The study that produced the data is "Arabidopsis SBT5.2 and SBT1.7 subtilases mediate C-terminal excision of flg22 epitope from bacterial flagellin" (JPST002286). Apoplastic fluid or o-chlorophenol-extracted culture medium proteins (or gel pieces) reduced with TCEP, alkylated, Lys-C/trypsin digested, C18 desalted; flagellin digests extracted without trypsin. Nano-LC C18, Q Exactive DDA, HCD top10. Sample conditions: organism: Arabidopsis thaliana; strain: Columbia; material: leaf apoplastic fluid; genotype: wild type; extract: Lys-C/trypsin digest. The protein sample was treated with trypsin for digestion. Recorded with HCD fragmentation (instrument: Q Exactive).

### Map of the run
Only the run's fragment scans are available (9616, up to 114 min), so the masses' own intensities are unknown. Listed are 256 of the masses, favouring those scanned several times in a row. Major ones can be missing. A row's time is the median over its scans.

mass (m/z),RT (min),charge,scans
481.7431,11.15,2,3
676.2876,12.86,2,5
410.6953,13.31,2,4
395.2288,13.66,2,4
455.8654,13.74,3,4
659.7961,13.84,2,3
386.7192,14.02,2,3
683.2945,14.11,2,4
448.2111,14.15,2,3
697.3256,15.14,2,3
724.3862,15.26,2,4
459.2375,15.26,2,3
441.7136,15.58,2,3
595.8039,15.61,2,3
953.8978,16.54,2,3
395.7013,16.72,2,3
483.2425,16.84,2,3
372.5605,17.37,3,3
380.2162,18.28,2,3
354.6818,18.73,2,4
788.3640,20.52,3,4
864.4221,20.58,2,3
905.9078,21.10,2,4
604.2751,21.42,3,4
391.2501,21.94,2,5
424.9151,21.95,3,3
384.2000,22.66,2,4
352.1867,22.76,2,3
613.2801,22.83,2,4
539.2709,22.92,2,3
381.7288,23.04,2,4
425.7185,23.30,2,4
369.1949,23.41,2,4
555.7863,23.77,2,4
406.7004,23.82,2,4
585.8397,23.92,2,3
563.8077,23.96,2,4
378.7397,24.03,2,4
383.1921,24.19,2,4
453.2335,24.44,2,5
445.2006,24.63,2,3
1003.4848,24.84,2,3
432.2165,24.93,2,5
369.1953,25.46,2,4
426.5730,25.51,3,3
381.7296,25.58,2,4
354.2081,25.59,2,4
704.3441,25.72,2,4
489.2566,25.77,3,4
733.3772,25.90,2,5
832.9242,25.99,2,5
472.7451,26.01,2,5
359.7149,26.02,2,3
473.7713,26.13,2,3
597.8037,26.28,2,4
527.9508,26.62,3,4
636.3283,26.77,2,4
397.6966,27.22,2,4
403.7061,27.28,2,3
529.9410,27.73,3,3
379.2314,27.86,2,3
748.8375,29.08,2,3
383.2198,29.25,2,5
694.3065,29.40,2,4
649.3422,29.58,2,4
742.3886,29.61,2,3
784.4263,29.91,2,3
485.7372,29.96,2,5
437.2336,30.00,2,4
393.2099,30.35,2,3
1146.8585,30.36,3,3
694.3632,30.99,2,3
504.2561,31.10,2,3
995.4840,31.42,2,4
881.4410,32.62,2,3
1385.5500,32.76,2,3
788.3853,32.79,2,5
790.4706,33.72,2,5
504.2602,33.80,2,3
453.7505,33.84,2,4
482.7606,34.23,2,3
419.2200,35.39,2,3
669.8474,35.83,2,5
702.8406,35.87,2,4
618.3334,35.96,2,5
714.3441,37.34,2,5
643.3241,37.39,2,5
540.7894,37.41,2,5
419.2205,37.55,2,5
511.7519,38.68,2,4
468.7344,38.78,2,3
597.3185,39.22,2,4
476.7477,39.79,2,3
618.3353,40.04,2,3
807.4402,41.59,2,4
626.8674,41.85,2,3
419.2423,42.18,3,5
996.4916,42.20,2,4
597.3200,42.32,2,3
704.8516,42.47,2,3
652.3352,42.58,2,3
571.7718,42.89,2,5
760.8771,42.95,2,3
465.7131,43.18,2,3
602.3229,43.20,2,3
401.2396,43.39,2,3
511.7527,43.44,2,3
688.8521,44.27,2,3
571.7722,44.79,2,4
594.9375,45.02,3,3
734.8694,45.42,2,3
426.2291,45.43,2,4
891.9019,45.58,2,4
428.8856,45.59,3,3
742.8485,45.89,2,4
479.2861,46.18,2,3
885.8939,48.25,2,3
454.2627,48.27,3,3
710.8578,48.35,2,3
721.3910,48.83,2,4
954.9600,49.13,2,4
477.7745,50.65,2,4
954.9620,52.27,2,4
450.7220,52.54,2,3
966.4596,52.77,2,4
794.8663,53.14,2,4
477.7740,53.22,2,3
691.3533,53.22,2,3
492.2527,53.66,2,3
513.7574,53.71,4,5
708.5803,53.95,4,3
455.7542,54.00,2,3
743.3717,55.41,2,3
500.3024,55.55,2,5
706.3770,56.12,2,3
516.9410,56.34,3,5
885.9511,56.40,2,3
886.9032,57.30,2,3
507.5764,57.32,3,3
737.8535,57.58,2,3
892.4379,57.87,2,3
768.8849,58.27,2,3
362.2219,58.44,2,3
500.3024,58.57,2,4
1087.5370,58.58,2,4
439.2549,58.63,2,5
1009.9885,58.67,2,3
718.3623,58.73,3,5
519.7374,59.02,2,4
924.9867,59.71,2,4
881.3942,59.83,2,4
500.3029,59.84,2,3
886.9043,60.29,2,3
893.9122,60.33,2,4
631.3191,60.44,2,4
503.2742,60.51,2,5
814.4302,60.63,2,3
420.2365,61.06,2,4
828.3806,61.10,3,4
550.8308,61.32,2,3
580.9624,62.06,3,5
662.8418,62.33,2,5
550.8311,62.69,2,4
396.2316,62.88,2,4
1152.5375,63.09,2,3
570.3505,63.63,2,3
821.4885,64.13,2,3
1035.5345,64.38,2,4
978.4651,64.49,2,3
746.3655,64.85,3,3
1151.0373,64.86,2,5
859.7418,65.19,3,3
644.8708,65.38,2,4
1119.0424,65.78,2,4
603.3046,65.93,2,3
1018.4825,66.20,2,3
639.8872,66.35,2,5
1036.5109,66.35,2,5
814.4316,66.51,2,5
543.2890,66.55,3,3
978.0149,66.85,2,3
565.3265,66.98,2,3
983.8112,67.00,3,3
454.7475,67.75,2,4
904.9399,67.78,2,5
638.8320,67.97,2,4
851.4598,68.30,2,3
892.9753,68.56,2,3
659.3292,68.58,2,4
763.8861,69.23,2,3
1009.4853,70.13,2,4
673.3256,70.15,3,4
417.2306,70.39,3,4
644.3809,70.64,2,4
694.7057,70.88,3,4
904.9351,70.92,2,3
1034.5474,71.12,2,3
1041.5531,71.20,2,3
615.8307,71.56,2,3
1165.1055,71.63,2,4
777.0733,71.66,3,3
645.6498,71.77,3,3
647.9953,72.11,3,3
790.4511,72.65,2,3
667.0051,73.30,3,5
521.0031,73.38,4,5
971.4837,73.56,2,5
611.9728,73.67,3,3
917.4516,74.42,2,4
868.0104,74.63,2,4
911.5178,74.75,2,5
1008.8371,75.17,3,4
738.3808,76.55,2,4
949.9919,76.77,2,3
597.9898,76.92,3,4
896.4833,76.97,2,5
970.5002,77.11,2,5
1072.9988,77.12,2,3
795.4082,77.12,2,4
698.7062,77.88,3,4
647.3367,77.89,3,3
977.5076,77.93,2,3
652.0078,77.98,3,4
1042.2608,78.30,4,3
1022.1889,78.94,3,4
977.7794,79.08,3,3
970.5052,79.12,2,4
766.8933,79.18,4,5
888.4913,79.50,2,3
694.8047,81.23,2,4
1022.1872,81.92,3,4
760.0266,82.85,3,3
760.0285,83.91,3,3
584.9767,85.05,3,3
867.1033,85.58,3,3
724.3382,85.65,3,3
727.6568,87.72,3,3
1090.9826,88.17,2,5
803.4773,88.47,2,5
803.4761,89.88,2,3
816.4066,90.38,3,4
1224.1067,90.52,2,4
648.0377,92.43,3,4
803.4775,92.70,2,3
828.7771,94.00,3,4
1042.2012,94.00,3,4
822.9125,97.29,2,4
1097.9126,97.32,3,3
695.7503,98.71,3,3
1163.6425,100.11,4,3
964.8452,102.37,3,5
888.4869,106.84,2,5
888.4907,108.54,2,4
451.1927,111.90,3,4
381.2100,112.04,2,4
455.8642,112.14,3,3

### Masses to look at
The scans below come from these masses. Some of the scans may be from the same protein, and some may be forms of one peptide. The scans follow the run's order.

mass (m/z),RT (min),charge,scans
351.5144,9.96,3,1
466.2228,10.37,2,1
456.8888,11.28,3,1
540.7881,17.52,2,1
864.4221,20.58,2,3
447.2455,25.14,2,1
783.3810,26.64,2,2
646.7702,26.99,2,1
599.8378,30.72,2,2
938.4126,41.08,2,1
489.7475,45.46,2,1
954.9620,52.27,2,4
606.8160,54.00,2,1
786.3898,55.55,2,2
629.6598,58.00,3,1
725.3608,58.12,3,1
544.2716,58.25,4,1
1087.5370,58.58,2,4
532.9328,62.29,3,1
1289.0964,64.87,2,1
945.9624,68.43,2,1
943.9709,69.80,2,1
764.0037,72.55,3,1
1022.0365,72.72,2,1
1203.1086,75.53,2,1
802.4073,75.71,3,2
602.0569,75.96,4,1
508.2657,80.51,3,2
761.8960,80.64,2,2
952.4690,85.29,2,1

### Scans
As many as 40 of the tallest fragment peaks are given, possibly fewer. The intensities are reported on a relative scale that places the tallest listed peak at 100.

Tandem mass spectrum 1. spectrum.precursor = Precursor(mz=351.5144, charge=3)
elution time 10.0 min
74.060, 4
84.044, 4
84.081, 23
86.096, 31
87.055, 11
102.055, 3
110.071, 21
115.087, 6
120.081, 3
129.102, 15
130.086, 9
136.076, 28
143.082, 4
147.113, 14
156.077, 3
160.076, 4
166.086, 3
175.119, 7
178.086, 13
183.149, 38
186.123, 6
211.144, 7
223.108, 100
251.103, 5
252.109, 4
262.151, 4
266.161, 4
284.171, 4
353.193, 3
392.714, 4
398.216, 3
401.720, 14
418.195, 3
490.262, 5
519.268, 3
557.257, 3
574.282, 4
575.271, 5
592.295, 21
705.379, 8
Proposed peptide: SYPIGHNHK
Confidence: 0.99
Protein: Amine oxidase [copper-containing] alpha 2, peroxisomal (CuAOalpha2, F4IAX0, Arabidopsis thaliana)
Assigned peaks: 74.060 y1²⁺, 84.081 imm. K-NH3, 86.096 imm. L/I, 87.055 imm. N, 110.071 imm. H, 129.102 y1-H2O, 130.086 y1-NH3, 136.076 imm. Y, 147.113 y1, 183.149 internal-PI-CO, 211.144 internal-PI, 223.108 a2, 251.103 b2, 252.109 internal-HN, 266.161 y2-H2O, 284.171 y2, 353.193 y6²⁺, 398.216 y3, 401.720 y7²⁺, 519.268 internal-PIGHN, 575.271 y5-NH3, 592.295 y5, 705.379 y6

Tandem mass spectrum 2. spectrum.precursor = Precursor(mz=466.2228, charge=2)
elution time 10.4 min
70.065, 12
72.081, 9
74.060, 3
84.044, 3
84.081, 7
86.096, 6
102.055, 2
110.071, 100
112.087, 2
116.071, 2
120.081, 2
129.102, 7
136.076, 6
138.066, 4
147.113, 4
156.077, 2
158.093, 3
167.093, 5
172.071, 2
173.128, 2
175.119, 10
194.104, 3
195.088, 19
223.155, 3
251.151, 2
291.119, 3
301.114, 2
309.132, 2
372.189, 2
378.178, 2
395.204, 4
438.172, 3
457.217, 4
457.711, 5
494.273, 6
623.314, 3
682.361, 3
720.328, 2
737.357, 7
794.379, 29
Proposed peptide: HGNEVGYR
Confidence: 0.99
Protein: Amine oxidase [copper-containing] alpha 2, peroxisomal (CuAOalpha2, F4IAX0, Arabidopsis thaliana) (or a close relative)
Assigned peaks: 72.081 imm. V, 84.044 imm. E-H2O, 102.055 imm. E, 110.071 imm. H, 112.087 imm. R-NH3, 136.076 imm. Y, 158.093 y1-NH3, 167.093 a2, 172.071 internal-GN, 175.119 y1, 195.088 b2, 291.119 b3-H2O, 301.114 internal-GNE, 309.132 b3, 378.178 y3-NH3, 395.204 y3, 438.172 b4, 457.217 prec-H2O²⁺, 457.711 prec-NH3²⁺, 494.273 y4, 623.314 y5, 720.328 y6-NH3, 737.357 y6, 794.379 y7

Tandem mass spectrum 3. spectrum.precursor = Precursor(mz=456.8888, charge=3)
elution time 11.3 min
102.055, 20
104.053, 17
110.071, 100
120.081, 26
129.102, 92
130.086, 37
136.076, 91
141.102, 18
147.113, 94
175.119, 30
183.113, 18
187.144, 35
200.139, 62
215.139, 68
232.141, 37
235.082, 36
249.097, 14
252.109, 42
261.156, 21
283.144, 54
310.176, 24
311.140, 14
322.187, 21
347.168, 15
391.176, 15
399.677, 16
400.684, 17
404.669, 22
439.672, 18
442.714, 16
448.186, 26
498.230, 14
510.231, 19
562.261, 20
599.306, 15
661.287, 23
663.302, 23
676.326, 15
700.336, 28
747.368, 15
Proposed peptide: NIEQHASDNVNK
Confidence: 0.90
Protein: Ras-related protein RABE1c (RABE1C, P28186, Arabidopsis thaliana) (or a close relative)
Assigned peaks: 102.055 imm. E, 110.071 imm. H, 129.102 y1-H2O, 130.086 y1-NH3, 147.113 y1, 200.139 a2, 261.156 y2, 347.168 b6²⁺, 442.714 y8²⁺, 498.230 y9-NH3²⁺, 562.261 y10-H2O²⁺, 676.326 y6, 747.368 y7

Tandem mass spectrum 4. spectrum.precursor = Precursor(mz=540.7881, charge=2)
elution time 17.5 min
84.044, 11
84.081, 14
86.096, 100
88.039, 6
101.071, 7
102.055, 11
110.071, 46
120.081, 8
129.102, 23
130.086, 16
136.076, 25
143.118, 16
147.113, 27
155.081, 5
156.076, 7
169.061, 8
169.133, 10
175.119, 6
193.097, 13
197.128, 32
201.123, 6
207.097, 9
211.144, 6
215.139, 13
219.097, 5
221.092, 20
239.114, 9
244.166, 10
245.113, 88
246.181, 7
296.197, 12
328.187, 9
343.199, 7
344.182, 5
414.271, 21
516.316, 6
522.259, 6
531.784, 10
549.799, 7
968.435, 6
Proposed peptide: HTEAEVPGLK
Confidence: 0.90
Protein: Amine oxidase [copper-containing] alpha 2, peroxisomal (CuAOalpha2, F4IAX0, Arabidopsis thaliana)
Assigned peaks: 84.044 imm. E-H2O, 84.081 imm. K-NH3, 86.096 imm. L/I, 102.055 imm. E, 110.071 imm. H, 129.102 y1-H2O, 130.086 y1-NH3, 147.113 y1, 239.114 b2, 414.271 y4, 531.784 prec-H2O²⁺

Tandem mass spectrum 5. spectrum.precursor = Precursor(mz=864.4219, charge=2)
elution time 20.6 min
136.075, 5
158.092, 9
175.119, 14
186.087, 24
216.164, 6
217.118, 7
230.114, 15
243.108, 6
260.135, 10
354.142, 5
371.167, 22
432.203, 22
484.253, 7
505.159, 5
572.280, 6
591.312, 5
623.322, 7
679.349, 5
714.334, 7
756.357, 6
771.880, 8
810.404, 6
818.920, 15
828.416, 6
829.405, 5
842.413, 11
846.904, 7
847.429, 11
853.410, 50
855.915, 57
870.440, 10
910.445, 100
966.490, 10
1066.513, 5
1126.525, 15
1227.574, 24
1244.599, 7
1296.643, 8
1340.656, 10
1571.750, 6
Proposed peptide: NAGQITC[+57.0215]LPGQRPC[+57.0215]R
Confidence: 0.99
Protein: GDSL esterase/lipase At1g29670 (At1g29670, Q9C7N4, Arabidopsis thaliana)
Assigned peaks: 158.092 a2, 175.119 y1, 186.087 b2, 243.108 b3, 354.142 b4-NH3, 371.167 b4, 432.203 y3, 484.253 b5, 572.280 y9²⁺, 679.349 y11²⁺, 756.357 y6-NH3, 771.880 y13²⁺, 853.410 y7-NH3, 855.915 prec-NH3²⁺, 870.440 y7, 966.490 y8-NH3, 1126.525 y9-NH3, 1227.574 y10-NH3, 1244.599 y10, 1296.643 b12, 1340.656 y11-NH3

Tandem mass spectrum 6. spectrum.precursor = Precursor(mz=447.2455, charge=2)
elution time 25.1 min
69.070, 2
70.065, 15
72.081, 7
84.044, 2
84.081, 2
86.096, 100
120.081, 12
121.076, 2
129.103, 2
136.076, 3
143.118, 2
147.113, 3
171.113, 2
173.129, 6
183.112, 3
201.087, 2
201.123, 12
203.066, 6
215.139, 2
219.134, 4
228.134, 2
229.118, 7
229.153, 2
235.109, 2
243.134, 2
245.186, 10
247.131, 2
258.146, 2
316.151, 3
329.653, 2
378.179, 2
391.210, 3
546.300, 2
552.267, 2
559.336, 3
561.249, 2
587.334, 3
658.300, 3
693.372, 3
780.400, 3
Proposed peptide: ISFSGQVR
Confidence: 0.35
Alternative assignments: something else (0.65)
Protein: GDSL esterase/lipase At1g29670 (At1g29670, Q9C7N4, Arabidopsis thaliana), if the peptide is right
Assigned peaks: 72.081 imm. V, 84.044 imm. Q-NH3, 86.096 imm. L/I, 120.081 imm. F, 173.129 a2, 183.112 b2-H2O, 201.123 b2, 228.134 internal-QV, 235.109 internal-SF, 546.300 y5, 693.372 y6, 780.400 y7

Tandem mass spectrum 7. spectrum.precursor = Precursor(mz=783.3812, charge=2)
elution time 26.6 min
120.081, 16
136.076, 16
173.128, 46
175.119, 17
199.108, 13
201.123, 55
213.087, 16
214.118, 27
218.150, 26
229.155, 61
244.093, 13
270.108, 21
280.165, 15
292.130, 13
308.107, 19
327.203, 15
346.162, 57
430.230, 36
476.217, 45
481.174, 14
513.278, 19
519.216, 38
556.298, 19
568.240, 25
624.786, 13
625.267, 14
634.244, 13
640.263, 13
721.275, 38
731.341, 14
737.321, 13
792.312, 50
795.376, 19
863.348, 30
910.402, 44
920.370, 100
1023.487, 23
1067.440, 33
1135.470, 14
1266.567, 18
Proposed peptide: SLVDQLN[+0.9840]NNHPDAK
Confidence: 0.90
Protein: GDSL esterase/lipase At1g29670 (At1g29670, Q9C7N4, Arabidopsis thaliana)
Assigned peaks: 173.128 a2, 201.123 b2, 218.150 y2, 430.230 y4, 624.786 y11-H2O²⁺, 795.376 y7, 910.402 y8, 1023.487 y9, 1266.567 y11

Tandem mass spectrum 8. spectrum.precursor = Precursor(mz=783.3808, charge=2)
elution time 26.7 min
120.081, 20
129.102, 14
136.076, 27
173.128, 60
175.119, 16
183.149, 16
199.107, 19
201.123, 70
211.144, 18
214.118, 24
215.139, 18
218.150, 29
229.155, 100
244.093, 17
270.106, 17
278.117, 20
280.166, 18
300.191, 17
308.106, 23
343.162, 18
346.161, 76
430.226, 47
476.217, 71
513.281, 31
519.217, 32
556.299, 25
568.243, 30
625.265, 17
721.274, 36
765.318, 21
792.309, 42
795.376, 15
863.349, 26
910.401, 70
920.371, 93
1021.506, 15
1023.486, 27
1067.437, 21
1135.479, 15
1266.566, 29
The same precursor as scan 7 and at about the same time. The peaks in common include scan 7's b2, y2, y4, y7, y8, y9 and y11.
Proposed peptide: SLVDQLN[+0.9840]NNHPDAK
Confidence: 0.90
Protein: GDSL esterase/lipase At1g29670 (At1g29670, Q9C7N4, Arabidopsis thaliana)
Assigned peaks: 129.102 y1-H2O, 173.128 a2, 201.123 b2, 218.150 y2, 300.191 b3, 343.162 internal-VDQ, 430.226 y4, 795.376 y7, 910.401 y8, 1023.486 y9, 1266.566 y11

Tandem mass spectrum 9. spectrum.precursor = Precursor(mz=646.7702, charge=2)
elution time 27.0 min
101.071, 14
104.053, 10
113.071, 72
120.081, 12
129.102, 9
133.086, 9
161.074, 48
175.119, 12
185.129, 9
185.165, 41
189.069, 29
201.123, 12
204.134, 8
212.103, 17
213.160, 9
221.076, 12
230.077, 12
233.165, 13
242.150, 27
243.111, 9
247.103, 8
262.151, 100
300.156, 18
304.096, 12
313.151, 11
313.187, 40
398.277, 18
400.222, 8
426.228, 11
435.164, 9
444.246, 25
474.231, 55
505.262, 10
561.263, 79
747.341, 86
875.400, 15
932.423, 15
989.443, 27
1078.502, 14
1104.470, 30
Proposed peptide: GMDGGQWSPDSR
Confidence: 0.99
Protein: hypothetical protein (AXX17_At1g70610, A0A178WJJ9, Arabidopsis thaliana)
Assigned peaks: 101.071 imm. Q, 104.053 imm. M, 161.074 a2, 175.119 y1, 189.069 b2, 230.077 internal-DGG, 243.111 internal-GGQ, 262.151 y2, 304.096 b3, 474.231 y4, 561.263 y5, 747.341 y6, 875.400 y7, 932.423 y8, 989.443 y9, 1104.470 y10

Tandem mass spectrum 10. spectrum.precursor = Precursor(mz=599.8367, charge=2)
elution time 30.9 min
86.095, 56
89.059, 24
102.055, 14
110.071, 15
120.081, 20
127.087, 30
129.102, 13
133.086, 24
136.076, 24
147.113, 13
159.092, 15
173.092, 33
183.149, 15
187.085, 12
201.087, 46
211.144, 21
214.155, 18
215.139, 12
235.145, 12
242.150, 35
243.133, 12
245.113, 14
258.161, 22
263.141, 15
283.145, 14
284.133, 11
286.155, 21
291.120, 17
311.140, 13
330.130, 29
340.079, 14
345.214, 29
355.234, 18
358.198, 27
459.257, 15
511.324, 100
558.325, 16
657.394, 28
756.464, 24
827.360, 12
Proposed peptide: AEELVVVNPTK
Confidence: 0.99
Protein: Amine oxidase [copper-containing] alpha 2, peroxisomal (CuAOalpha2, F4IAX0, Arabidopsis thaliana)
Assigned peaks: 86.095 imm. L/I, 102.055 imm. E, 129.102 y1-H2O, 147.113 y1, 173.092 a2, 201.087 b2, 330.130 b3, 345.214 y3, 459.257 y4, 558.325 y5, 657.394 y6, 756.464 y7

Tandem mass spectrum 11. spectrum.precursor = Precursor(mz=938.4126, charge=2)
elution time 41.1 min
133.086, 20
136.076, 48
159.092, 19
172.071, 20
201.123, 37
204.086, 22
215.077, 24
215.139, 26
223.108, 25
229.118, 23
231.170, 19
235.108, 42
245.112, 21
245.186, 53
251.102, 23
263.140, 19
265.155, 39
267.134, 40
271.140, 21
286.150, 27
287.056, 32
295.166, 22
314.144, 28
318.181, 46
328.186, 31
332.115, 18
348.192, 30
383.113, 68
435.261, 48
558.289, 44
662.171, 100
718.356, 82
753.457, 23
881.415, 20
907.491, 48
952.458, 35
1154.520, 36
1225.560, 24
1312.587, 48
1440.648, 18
Proposed peptide: SYNAQSASDAYPMDISR
Confidence: 0.99
Protein: GDSL esterase/lipase At1g29670 (At1g29670, Q9C7N4, Arabidopsis thaliana)
Assigned peaks: 136.076 imm. Y, 223.108 a2, 251.102 b2, 314.144 internal-NAQ, 718.356 y6, 881.415 y7, 952.458 y8, 1154.520 y10, 1225.560 y11, 1312.587 y12, 1440.648 y13

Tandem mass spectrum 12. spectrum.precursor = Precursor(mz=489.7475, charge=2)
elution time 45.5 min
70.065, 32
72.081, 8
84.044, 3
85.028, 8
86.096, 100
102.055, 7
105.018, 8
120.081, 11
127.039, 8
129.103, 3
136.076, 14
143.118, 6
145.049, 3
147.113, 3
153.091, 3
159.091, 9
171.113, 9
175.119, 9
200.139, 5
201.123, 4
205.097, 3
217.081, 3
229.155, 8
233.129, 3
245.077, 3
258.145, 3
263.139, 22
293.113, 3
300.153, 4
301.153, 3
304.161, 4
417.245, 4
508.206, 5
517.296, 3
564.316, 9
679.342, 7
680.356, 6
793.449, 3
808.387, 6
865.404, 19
Proposed peptide: LGEDFLER
Confidence: 0.99
Protein: Alpha/beta-Hydrolases superfamily protein (At3g47560, F4JBL2, Arabidopsis thaliana)
Assigned peaks: 84.044 imm. E-H2O, 86.096 imm. L/I, 102.055 imm. E, 120.081 imm. F, 143.118 a2, 171.113 b2, 175.119 y1, 217.081 internal-ED-CO, 245.077 internal-ED, 300.153 b3, 304.161 y2, 417.245 y3, 564.316 y4, 679.342 y5, 808.387 y6, 865.404 y7
Further peaks fit a co-eluting peptide: YETNPALYGELAK, 3+, precursor 490.25. Ions: 147.113 y1, 293.113 b2, 508.206 b4, 517.296 y5, 680.356 y6, 793.449 y7

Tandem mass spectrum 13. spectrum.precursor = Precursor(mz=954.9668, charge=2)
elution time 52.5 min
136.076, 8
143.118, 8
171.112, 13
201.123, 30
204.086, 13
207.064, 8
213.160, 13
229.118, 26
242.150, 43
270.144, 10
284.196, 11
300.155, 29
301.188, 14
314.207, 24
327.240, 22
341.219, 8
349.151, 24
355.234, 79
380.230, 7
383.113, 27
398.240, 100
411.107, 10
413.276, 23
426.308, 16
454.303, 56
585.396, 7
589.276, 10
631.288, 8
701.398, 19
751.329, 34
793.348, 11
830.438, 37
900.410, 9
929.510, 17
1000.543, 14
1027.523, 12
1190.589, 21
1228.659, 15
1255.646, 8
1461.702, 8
Proposed peptide: NSFVDGVYGTTC[+57.0215]PIPPGK
Confidence: 0.90
Protein: hypothetical protein (AXX17_At1g70610, A0A178WJJ9, Arabidopsis thaliana)
Assigned peaks: 136.076 imm. Y, 301.188 y3, 349.151 b3, 380.230 y4-H2O, 398.240 y4, 1027.523 y10, 1190.589 y11, 1461.702 y14

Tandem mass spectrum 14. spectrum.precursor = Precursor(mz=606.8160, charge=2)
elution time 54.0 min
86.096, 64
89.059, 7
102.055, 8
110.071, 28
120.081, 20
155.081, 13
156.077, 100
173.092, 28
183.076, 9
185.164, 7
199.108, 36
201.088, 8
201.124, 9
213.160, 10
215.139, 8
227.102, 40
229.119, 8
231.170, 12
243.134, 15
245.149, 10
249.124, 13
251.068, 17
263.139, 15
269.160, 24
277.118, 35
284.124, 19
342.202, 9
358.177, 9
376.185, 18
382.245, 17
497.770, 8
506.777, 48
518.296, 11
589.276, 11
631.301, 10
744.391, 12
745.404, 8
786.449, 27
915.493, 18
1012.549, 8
Proposed peptide: EAPEGSFILLH
Confidence: 0.99
Protein: Aspartate aminotransferase, chloroplastic (ASP5, P46248, Arabidopsis thaliana)
Assigned peaks: 86.096 imm. L/I, 102.055 a1, 110.071 imm. H, 120.081 imm. F, 156.077 y1, 173.092 a2, 183.076 b2-H2O, 199.108 internal-PE-CO, 201.088 b2, 227.102 internal-PE, 269.160 y2, 284.124 internal-PEG, 382.245 y3, 497.770 y9-H2O²⁺, 506.777 y9²⁺, 786.449 y7, 915.493 y8, 1012.549 y9

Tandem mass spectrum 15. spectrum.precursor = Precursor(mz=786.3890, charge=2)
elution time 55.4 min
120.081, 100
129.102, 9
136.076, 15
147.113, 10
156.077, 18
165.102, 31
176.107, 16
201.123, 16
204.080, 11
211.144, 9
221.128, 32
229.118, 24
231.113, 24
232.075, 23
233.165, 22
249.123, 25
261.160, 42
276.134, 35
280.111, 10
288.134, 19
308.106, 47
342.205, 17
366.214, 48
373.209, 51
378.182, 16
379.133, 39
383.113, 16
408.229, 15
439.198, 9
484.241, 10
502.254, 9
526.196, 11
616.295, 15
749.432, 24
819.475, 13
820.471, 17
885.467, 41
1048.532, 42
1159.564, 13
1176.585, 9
Proposed peptide: FTFQYVGLNEPEK
Confidence: 0.99
Protein: Amine oxidase [copper-containing] alpha 2, peroxisomal (CuAOalpha2, F4IAX0, Arabidopsis thaliana)
Assigned peaks: 120.081 imm. F, 129.102 y1-H2O, 136.076 imm. Y, 147.113 y1, 221.128 a2, 231.113 b2-H2O, 249.123 b2, 276.134 internal-FQ, 373.209 y3, 378.182 b3-H2O, 439.198 internal-FQY, 484.241 y4-H2O, 502.254 y4, 616.295 y5, 885.467 y8, 1048.532 y9, 1159.564 y10-NH3, 1176.585 y10

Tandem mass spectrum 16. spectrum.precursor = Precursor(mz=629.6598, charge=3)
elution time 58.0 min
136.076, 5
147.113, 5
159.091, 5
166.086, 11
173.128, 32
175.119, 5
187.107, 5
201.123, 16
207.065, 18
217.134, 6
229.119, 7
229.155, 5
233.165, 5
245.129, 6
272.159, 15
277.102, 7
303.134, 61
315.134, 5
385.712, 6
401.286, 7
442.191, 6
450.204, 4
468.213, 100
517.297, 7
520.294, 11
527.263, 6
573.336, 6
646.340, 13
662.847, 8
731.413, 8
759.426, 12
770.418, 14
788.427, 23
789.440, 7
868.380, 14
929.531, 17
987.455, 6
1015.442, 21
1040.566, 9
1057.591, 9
Proposed peptide: VGSGPFPTENLGTGGDLLR
Confidence: 0.90
Protein: Adenylosuccinate synthetase, chloroplastic (PURA, Q96529, Arabidopsis thaliana)
Assigned peaks: 175.119 y1, 385.712 y8-H2O²⁺, 401.286 y3, 527.263 b6-H2O, 573.336 y5, 662.847 y13-H2O²⁺, 770.418 y8-H2O, 788.427 y8
Further peaks fit a co-eluting peptide: TVQGLIEELQK, 2+, precursor 629.35. Ions: 147.113 y1, 201.123 b2, 517.297 y4, 646.340 y5, 759.426 y6, 929.531 y8, 1057.591 y9

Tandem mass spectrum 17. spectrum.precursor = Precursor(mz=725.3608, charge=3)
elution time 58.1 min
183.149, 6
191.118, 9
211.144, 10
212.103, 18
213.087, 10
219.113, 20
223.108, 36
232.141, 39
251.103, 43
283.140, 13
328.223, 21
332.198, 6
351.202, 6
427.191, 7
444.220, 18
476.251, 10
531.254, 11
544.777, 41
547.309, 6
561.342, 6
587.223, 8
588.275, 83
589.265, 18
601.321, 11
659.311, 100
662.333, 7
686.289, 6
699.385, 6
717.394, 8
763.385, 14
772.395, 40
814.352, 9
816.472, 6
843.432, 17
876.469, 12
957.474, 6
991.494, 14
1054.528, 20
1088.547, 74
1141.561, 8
Proposed peptide: FALSGIGAVGC[+57.0215]SPNALAGSPDGR
Confidence: 0.99
Protein: GDSL esterase/lipase At1g29670 (At1g29670, Q9C7N4, Arabidopsis thaliana)
Assigned peaks: 191.118 a2, 212.103 internal-PN, 213.087 internal-PD, 219.113 b2, 232.141 y2, 283.140 internal-PNA, 332.198 b3, 427.191 y4-NH3, 444.220 y4, 476.251 b5, 531.254 y5, 588.275 y6, 659.311 y7, 699.385 b8-H2O, 717.394 b8, 772.395 y8, 843.432 y9, 957.474 y10, 1054.528 y11, 1141.561 y12

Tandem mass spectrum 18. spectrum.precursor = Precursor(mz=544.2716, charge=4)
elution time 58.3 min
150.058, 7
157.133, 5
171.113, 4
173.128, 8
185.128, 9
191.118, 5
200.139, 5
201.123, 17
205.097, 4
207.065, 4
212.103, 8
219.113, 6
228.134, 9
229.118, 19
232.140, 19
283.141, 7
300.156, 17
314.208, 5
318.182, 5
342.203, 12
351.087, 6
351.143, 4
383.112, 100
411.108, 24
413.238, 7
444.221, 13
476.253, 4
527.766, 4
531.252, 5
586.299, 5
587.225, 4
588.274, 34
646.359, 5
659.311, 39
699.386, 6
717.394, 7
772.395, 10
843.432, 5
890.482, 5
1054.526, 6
The same neutral mass as scan 17, at another charge and at about the same time. Shared peaks include that scan's y2, y4, y5, y6, y7, y8, y9 and y11.
Proposed peptide: FALSGIGAVGC[+57.0215]SPNALAGSPDGR
Confidence: 0.99
Protein: GDSL esterase/lipase At1g29670 (At1g29670, Q9C7N4, Arabidopsis thaliana)
Assigned peaks: 191.118 a2, 219.113 b2, 228.134 internal-GIG, 232.140 y2, 283.141 internal-PNA, 444.221 y4, 476.253 b5, 527.766 y11²⁺, 531.252 y5, 588.274 y6, 646.359 b7, 659.311 y7, 699.386 b8-H2O, 717.394 b8, 772.395 y8, 843.432 y9, 1054.526 y11

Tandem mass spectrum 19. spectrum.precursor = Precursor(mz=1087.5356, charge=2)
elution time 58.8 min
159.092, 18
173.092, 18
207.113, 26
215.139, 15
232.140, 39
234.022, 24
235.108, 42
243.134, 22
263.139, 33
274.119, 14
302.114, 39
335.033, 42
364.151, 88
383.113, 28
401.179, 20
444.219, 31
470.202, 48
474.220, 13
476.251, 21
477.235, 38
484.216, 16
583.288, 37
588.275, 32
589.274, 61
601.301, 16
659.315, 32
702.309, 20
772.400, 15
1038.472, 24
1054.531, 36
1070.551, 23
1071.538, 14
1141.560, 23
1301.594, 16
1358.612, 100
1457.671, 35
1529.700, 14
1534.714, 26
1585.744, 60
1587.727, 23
Same neutral mass as scan 18, at another charge. The peaks in common include that scan's b5, y2, y4, y6, y7, y8 and y11.
Proposed peptide: FALSGIGAVGC[+57.0215]SPNALAGSPDGR
Confidence: 0.99
Protein: GDSL esterase/lipase At1g29670 (At1g29670, Q9C7N4, Arabidopsis thaliana)
Assigned peaks: 232.140 y2, 444.219 y4, 476.251 b5, 588.275 y6, 659.315 y7, 772.400 y8, 1054.531 y11, 1141.560 y12, 1301.594 y13, 1358.612 y14, 1457.671 y15, 1585.744 y17

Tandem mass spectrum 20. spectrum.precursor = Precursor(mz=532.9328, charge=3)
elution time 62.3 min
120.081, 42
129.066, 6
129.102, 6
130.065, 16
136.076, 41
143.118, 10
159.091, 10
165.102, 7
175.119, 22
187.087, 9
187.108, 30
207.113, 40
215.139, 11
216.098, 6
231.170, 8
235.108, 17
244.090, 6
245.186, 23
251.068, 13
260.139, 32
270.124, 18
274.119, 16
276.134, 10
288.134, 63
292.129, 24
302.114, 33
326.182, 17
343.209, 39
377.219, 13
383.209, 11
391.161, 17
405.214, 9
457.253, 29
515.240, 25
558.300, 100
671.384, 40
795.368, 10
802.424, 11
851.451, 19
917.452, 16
Proposed peptide: AYGIFQDMITNPAR
Confidence: 0.99
Protein: GDSL esterase/lipase At1g29670 (At1g29670, Q9C7N4, Arabidopsis thaliana)
Assigned peaks: 120.081 imm. F, 136.076 imm. Y, 175.119 y1, 207.113 a2, 215.139 internal-IT, 216.098 internal-TN, 235.108 b2, 274.119 b3-H2O, 276.134 internal-FQ, 292.129 b3, 326.182 y3-NH3, 343.209 y3, 377.219 a4, 391.161 internal-FQD, 405.214 b4, 457.253 y4, 558.300 y5, 671.384 y6, 795.368 b7, 802.424 y7, 917.452 y8

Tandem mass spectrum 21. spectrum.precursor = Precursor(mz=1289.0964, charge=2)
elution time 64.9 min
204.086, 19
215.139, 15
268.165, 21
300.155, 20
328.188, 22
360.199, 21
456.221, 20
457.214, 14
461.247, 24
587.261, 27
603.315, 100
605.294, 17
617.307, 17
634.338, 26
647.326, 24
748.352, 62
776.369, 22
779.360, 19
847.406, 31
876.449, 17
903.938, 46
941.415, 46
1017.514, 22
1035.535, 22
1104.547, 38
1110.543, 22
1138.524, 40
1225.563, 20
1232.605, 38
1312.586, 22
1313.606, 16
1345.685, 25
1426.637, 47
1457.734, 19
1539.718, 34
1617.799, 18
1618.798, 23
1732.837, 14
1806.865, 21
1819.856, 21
Proposed peptide: AVELDTESDGSQIQSGLAEWTGQR
Confidence: 0.90
Protein: Glutaredoxin-C2 (GRXC2, Q9FNE2, Arabidopsis thaliana)
Assigned peaks: 300.155 b3, 360.199 y3, 461.247 y4, 647.326 y5, 776.369 y6, 847.406 y7, 1017.514 y9, 1104.547 y10, 1232.605 y11, 1345.685 y12, 1617.799 y15, 1618.798 y15 iso1, 1732.837 y16, 1819.856 y17

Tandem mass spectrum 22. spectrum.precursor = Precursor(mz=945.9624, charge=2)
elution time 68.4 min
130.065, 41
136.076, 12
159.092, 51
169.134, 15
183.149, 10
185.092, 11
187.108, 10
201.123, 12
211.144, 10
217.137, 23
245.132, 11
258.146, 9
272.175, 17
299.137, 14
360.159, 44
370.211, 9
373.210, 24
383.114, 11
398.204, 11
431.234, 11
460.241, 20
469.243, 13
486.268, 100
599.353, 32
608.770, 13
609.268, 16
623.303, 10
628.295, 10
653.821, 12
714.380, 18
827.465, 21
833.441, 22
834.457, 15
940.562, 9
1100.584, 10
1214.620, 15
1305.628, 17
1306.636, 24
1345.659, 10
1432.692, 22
Proposed peptide: IMDVSMNC[+57.0215]ILDLPNQK
Confidence: 0.99
Protein: Leucine-rich repeat (LRR) family protein (AN1_LOCUS4092, A0A654EST8, Arabidopsis thaliana)
Assigned peaks: 183.149 internal-LP-CO, 187.108 internal-VS, 211.144 internal-LP, 217.137 a2, 245.132 b2, 258.146 y2-NH3, 360.159 b3, 469.243 y4-NH3, 486.268 y4, 599.353 y5, 714.380 y6, 827.465 y7, 1100.584 y9, 1214.620 y10, 1345.659 y11, 1432.692 y12

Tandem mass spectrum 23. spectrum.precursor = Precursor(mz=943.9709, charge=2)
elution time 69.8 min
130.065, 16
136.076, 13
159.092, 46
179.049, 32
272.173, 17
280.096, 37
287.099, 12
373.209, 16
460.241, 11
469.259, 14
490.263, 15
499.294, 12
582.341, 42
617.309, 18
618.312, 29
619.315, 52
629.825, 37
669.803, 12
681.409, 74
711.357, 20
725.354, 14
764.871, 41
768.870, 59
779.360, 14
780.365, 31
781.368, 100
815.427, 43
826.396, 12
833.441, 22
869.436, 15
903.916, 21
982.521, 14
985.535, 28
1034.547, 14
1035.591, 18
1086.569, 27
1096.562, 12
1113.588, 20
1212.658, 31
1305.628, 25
Proposed peptide: FALHLVPSGILNEDTTC[+57.0215]
Confidence: 0.90
Protein: Adenylosuccinate synthetase, chloroplastic (PURA, Q96529, Arabidopsis thaliana)
Assigned peaks: 179.049 y1, 280.096 y2, 469.259 b4, 582.341 b5, 681.409 b6, 1035.591 b10

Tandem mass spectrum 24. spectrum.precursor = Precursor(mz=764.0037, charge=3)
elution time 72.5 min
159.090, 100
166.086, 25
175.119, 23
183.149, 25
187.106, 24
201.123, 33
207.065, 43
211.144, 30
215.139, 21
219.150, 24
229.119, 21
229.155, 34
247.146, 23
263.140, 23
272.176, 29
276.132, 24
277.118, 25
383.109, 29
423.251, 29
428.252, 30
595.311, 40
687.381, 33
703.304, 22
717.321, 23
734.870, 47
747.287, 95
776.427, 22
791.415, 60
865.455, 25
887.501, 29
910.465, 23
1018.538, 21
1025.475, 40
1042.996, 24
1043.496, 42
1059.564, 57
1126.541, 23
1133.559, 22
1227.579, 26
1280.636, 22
Proposed peptide: SADGSWLWC[+57.0215]TTDDTVYDAVK
Confidence: 0.90
Protein: CBS domain-containing protein CBSX3, mitochondrial (CBSX3, Q9LEV3, Arabidopsis thaliana)
Assigned peaks: 159.090 imm. W, 229.155 y2-NH3, 595.311 y5, 717.321 b7, 910.465 y8, 1025.475 y9, 1126.541 y10, 1227.579 y11

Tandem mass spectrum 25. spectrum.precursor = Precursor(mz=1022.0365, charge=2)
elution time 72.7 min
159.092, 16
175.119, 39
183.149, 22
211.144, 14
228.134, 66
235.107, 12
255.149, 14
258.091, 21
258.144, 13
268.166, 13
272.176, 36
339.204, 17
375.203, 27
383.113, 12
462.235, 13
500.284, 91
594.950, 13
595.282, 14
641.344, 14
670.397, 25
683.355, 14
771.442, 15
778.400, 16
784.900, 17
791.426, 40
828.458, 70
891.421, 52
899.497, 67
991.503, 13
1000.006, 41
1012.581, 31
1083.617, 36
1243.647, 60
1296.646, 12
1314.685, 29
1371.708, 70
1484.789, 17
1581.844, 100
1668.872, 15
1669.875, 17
Proposed peptide: LNFSPLGAC[+57.0215]ALAGTGLPIDR
Confidence: 0.99
Protein: Argininosuccinate lyase, chloroplastic (At5g10920, Q9LEU8, Arabidopsis thaliana)
Assigned peaks: 175.119 y1, 183.149 internal-PL-CO, 211.144 internal-PL, 228.134 b2, 235.107 internal-FS, 268.166 internal-PLG, 339.204 internal-PLGA, 375.203 b3, 462.235 b4, 500.284 y4, 771.442 y7, 791.426 y16²⁺, 828.458 y8, 899.497 y9, 1012.581 y10, 1083.617 y11, 1243.647 y12, 1314.685 y13, 1371.708 y14, 1484.789 y15, 1581.844 y16, 1668.872 y17, 1669.875 y17 iso1

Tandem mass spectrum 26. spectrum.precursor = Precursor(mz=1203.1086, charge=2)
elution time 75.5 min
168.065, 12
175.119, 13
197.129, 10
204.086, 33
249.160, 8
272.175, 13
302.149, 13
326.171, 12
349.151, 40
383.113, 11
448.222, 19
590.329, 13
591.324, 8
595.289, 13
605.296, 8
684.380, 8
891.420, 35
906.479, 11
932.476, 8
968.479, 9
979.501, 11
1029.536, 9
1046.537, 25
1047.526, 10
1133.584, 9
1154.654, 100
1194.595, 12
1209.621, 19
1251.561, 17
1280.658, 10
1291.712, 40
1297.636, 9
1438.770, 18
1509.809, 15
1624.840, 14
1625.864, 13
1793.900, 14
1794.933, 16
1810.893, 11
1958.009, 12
Proposed peptide: NAYVFWDAFHPTEAANVIIAR
Confidence: 0.90
Protein: GDSL esterase/lipase At1g29670 (At1g29670, Q9C7N4, Arabidopsis thaliana)
Assigned peaks: 175.119 y1, 349.151 b3, 448.222 b4, 595.289 b5, 979.501 y17²⁺, 1154.654 y11, 1194.595 prec-NH3²⁺, 1251.561 b10, 1291.712 y12, 1438.770 y13, 1509.809 y14, 1624.840 y15, 1793.900 y16-NH3, 1958.009 y17

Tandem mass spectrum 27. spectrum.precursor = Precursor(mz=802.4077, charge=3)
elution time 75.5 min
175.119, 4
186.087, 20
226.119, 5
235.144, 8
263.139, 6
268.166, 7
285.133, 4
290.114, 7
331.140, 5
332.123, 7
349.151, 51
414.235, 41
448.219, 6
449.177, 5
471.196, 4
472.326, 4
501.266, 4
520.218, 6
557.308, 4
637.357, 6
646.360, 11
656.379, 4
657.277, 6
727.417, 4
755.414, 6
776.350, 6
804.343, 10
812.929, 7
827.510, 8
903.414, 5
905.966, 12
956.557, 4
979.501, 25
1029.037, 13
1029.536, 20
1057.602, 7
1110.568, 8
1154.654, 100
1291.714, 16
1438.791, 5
The same neutral mass as scan 26, in a different charge state and at about the same time. The peaks in common include that scan's b3, b4, y1, y11, y12, y13 and y17²⁺.
Proposed peptide: NAYVFWDAFHPTEAANVIIAR
Confidence: 0.99
Protein: GDSL esterase/lipase At1g29670 (At1g29670, Q9C7N4, Arabidopsis thaliana)
Assigned peaks: 175.119 y1, 186.087 b2, 235.144 internal-YV-CO, 263.139 internal-YV, 285.133 internal-FH, 331.140 b3-H2O, 332.123 b3-NH3, 349.151 b3, 448.219 b4, 471.196 internal-DAFH, 472.326 y4, 520.218 internal-FWDA, 637.357 y12-H2O²⁺, 646.360 y12²⁺, 755.414 y14²⁺, 812.929 y15²⁺, 827.510 y8, 905.966 y16²⁺, 956.557 y9, 979.501 y17²⁺, 1029.037 y18²⁺, 1029.536 y18²⁺ iso1, 1057.602 y10, 1110.568 y19²⁺, 1154.654 y11, 1291.714 y12, 1438.791 y13

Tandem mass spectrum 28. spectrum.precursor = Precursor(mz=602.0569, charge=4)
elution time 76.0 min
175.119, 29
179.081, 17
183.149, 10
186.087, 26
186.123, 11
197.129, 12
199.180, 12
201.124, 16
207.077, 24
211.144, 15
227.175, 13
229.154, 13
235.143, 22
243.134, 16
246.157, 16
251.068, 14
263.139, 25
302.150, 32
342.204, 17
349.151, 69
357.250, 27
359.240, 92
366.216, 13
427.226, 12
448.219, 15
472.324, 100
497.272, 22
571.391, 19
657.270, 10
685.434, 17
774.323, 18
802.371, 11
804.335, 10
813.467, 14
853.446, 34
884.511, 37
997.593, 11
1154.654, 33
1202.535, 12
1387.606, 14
The same neutral mass as scan 27, in a different charge state and at about the same time. Shared peaks include that scan's b2, b3, b4, y1, y4 and y11.
Proposed peptide: NAYVFWDAFHPTEAANVIIAR
Confidence: 0.99
Protein: GDSL esterase/lipase At1g29670 (At1g29670, Q9C7N4, Arabidopsis thaliana)
Assigned peaks: 175.119 y1, 186.087 b2, 199.180 internal-II-CO, 227.175 internal-II, 235.143 internal-YV-CO, 246.157 y2, 263.139 internal-YV, 349.151 b3, 359.240 y3, 448.219 b4, 472.324 y4, 571.391 y5, 685.434 y6, 1154.654 y11

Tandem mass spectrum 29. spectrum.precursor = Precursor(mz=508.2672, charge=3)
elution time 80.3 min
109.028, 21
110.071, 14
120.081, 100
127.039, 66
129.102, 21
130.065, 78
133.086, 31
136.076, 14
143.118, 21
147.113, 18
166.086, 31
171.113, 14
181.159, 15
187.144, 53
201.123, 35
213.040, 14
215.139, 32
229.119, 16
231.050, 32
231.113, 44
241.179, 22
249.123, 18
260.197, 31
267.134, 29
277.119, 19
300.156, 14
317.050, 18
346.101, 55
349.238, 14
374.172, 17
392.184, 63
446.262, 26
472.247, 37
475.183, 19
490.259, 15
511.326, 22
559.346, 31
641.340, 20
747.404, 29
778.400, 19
Proposed peptide: TIGLDFEGMIADIK
Confidence: 0.90
Protein: Aspartate aminotransferase, chloroplastic (ASP5, P46248, Arabidopsis thaliana)
Assigned peaks: 120.081 imm. F, 129.102 y1-H2O, 147.113 y1, 187.144 a2, 215.139 b2, 260.197 y2, 300.156 internal-IAD, 446.262 y4, 559.346 y5, 747.404 y7

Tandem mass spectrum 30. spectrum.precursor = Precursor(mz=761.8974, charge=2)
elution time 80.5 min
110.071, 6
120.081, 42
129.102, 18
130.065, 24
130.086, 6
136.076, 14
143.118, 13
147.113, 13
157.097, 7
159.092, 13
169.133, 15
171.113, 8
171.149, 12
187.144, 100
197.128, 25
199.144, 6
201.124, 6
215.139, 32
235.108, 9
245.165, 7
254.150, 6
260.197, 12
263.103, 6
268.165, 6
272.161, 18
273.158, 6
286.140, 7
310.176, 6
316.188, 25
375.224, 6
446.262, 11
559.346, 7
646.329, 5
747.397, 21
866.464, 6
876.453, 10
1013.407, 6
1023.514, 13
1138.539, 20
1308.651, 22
Same neutral mass as scan 29, at another charge and at about the same time. The peaks in common include scan 29's b2, y1, y2, y4 and y5.
Proposed peptide: TIGLDFEGMIADIK
Confidence: 0.99
Protein: Aspartate aminotransferase, chloroplastic (ASP5, P46248, Arabidopsis thaliana)
Assigned peaks: 120.081 imm. F, 129.102 y1-H2O, 130.086 y1-NH3, 143.118 internal-IG-CO, 147.113 y1, 171.113 internal-IG, 187.144 a2, 197.128 b2-H2O, 215.139 b2, 235.108 internal-DF-CO, 254.150 b3-H2O, 260.197 y2, 263.103 internal-DF, 272.161 b3, 286.140 internal-GLD, 375.224 y3, 446.262 y4, 559.346 y5, 876.453 y8, 1023.514 y9, 1138.539 y10, 1308.651 y12

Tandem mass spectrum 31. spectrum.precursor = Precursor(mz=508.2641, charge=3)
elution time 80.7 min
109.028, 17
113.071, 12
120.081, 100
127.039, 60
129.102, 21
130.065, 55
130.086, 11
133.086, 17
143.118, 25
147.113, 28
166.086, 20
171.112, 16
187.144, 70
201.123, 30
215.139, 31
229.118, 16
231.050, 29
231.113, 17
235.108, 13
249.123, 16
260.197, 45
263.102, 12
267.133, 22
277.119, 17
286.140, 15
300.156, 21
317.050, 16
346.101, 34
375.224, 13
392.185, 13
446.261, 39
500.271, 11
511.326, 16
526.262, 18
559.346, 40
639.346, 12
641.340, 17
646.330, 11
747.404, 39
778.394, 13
Same precursor as scan 29 and at about the same time. Shared peaks include scan 29's b2, y1, y2, y4, y5 and y7.
Proposed peptide: TIGLDFEGMIADIK
Confidence: 0.99
Protein: Aspartate aminotransferase, chloroplastic (ASP5, P46248, Arabidopsis thaliana)
Assigned peaks: 120.081 imm. F, 129.102 y1-H2O, 130.086 y1-NH3, 143.118 internal-IG-CO, 147.113 y1, 171.112 internal-IG, 187.144 a2, 201.123 internal-LD-CO, 215.139 b2, 229.118 internal-LD, 235.108 internal-DF-CO, 249.123 internal-FE-CO, 260.197 y2, 263.102 internal-DF, 277.119 internal-FE, 286.140 internal-GLD, 300.156 internal-IAD, 375.224 y3, 446.261 y4, 500.271 b5, 559.346 y5, 747.404 y7

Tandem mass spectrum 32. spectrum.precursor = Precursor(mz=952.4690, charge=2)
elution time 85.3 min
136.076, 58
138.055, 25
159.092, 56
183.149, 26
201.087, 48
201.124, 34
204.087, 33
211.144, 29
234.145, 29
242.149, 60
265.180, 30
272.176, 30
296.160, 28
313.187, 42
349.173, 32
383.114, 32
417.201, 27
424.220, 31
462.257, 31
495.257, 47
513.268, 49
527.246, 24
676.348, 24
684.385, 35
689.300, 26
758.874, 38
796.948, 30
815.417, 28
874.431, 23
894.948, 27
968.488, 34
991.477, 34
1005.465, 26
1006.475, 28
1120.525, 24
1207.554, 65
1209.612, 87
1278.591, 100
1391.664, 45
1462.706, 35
Proposed peptide: EALQAIASEWEDVIDSK
Confidence: 0.99
Protein: Probable choline kinase 2 (At1g74320, Q8L518, Arabidopsis thaliana)
Assigned peaks: 159.092 imm. W, 201.087 b2, 234.145 y2, 242.149 internal-LQ, 296.160 b3-H2O, 313.187 internal-ALQ, 349.173 y3, 424.220 b4-H2O, 462.257 y4, 495.257 b5-H2O, 513.268 b5, 676.348 y6, 991.477 y8, 1120.525 y9, 1207.554 y10, 1278.591 y11, 1391.664 y12, 1462.706 y13

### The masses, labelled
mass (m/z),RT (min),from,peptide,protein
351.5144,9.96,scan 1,SYPIGHNHK,CuAOalpha2
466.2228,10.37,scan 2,HGNEVGYR,CuAOalpha2 (or a close relative)
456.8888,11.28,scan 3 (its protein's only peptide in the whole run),NIEQHASDNVNK,RABE1C (or a close relative) (rests on one peptide)
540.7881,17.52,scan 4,HTEAEVPGLK,CuAOalpha2
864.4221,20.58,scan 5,NAGQITC[+57.0215]LPGQRPC[+57.0215]R,At1g29670
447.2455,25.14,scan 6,ISFSGQVR (only a guess),"At1g29670, if the peptide is right"
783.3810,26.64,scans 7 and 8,SLVDQLN[+0.9840]NNHPDAK,At1g29670
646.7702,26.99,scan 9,GMDGGQWSPDSR,hypothetical protein (A0A178WJJ9)
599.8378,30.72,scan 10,AEELVVVNPTK,CuAOalpha2
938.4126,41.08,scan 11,SYNAQSASDAYPMDISR,At1g29670
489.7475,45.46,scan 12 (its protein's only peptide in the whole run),LGEDFLER,Alpha/beta-Hydrolases superfamily protein (F4JBL2) (rests on one peptide)
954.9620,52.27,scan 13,NSFVDGVYGTTC[+57.0215]PIPPGK,hypothetical protein (A0A178WJJ9)
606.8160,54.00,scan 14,EAPEGSFILLH,ASP5
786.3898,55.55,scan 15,FTFQYVGLNEPEK,CuAOalpha2
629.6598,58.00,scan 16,VGSGPFPTENLGTGGDLLR,PURA
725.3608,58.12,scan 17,FALSGIGAVGC[+57.0215]SPNALAGSPDGR,At1g29670
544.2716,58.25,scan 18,FALSGIGAVGC[+57.0215]SPNALAGSPDGR,At1g29670
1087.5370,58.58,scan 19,FALSGIGAVGC[+57.0215]SPNALAGSPDGR,At1g29670
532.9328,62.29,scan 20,AYGIFQDMITNPAR,At1g29670
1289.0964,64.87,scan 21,AVELDTESDGSQIQSGLAEWTGQR,GRXC2
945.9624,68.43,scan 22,IMDVSMNC[+57.0215]ILDLPNQK,Leucine-rich repeat (LRR) family protein (A0A654EST8)
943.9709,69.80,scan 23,FALHLVPSGILNEDTTC[+57.0215],PURA
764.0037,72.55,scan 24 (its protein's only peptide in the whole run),SADGSWLWC[+57.0215]TTDDTVYDAVK,CBSX3 (rests on one peptide)
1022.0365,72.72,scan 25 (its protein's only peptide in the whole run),LNFSPLGAC[+57.0215]ALAGTGLPIDR,At5g10920 (rests on one peptide)
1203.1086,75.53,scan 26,NAYVFWDAFHPTEAANVIIAR,At1g29670
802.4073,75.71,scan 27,NAYVFWDAFHPTEAANVIIAR,At1g29670
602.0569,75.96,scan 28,NAYVFWDAFHPTEAANVIIAR,At1g29670
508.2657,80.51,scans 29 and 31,TIGLDFEGMIADIK,ASP5
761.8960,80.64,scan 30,TIGLDFEGMIADIK,ASP5
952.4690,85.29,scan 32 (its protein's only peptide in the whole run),EALQAIASEWEDVIDSK,At1g74320 (rests on one peptide)

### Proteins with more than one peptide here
- Scans 1, 2, 4, 10 and 15: 5 peptides of Amine oxidase [copper-containing] alpha 2, peroxisomal (CuAOalpha2, F4IAX0, Arabidopsis thaliana). These scans cover residues 47-68, 380-389, 528-538 and 542-549 of its 677 residues. 1 of the peptides could also come from a close relative.
- Scans 5, 7, 8, 11, 17, 18, 19, 20, 26, 27 and 28: 6 peptides of GDSL esterase/lipase At1g29670 (At1g29670, Q9C7N4, Arabidopsis thaliana). These scans cover residues 215-237, 256-269, 275-288, 304-318, 321-341 and 343-359 of its 363 residues. Scan 6 may belong here too.
- Scans 9 and 13: 2 peptides of hypothetical protein (AXX17_At1g70610, A0A178WJJ9, Arabidopsis thaliana). These scans cover residues 92-109 and 445-456 of its 541 residues.
- Scans 14, 29, 30 and 31: 2 peptides of Aspartate aminotransferase, chloroplastic (ASP5, P46248, Arabidopsis thaliana). These scans cover residues 205-229 of its 453 residues.
- Scans 16 and 23: 2 peptides of Adenylosuccinate synthetase, chloroplastic (PURA, Q96529, Arabidopsis thaliana). These scans cover residues 116-132 and 338-356 of its 490 residues.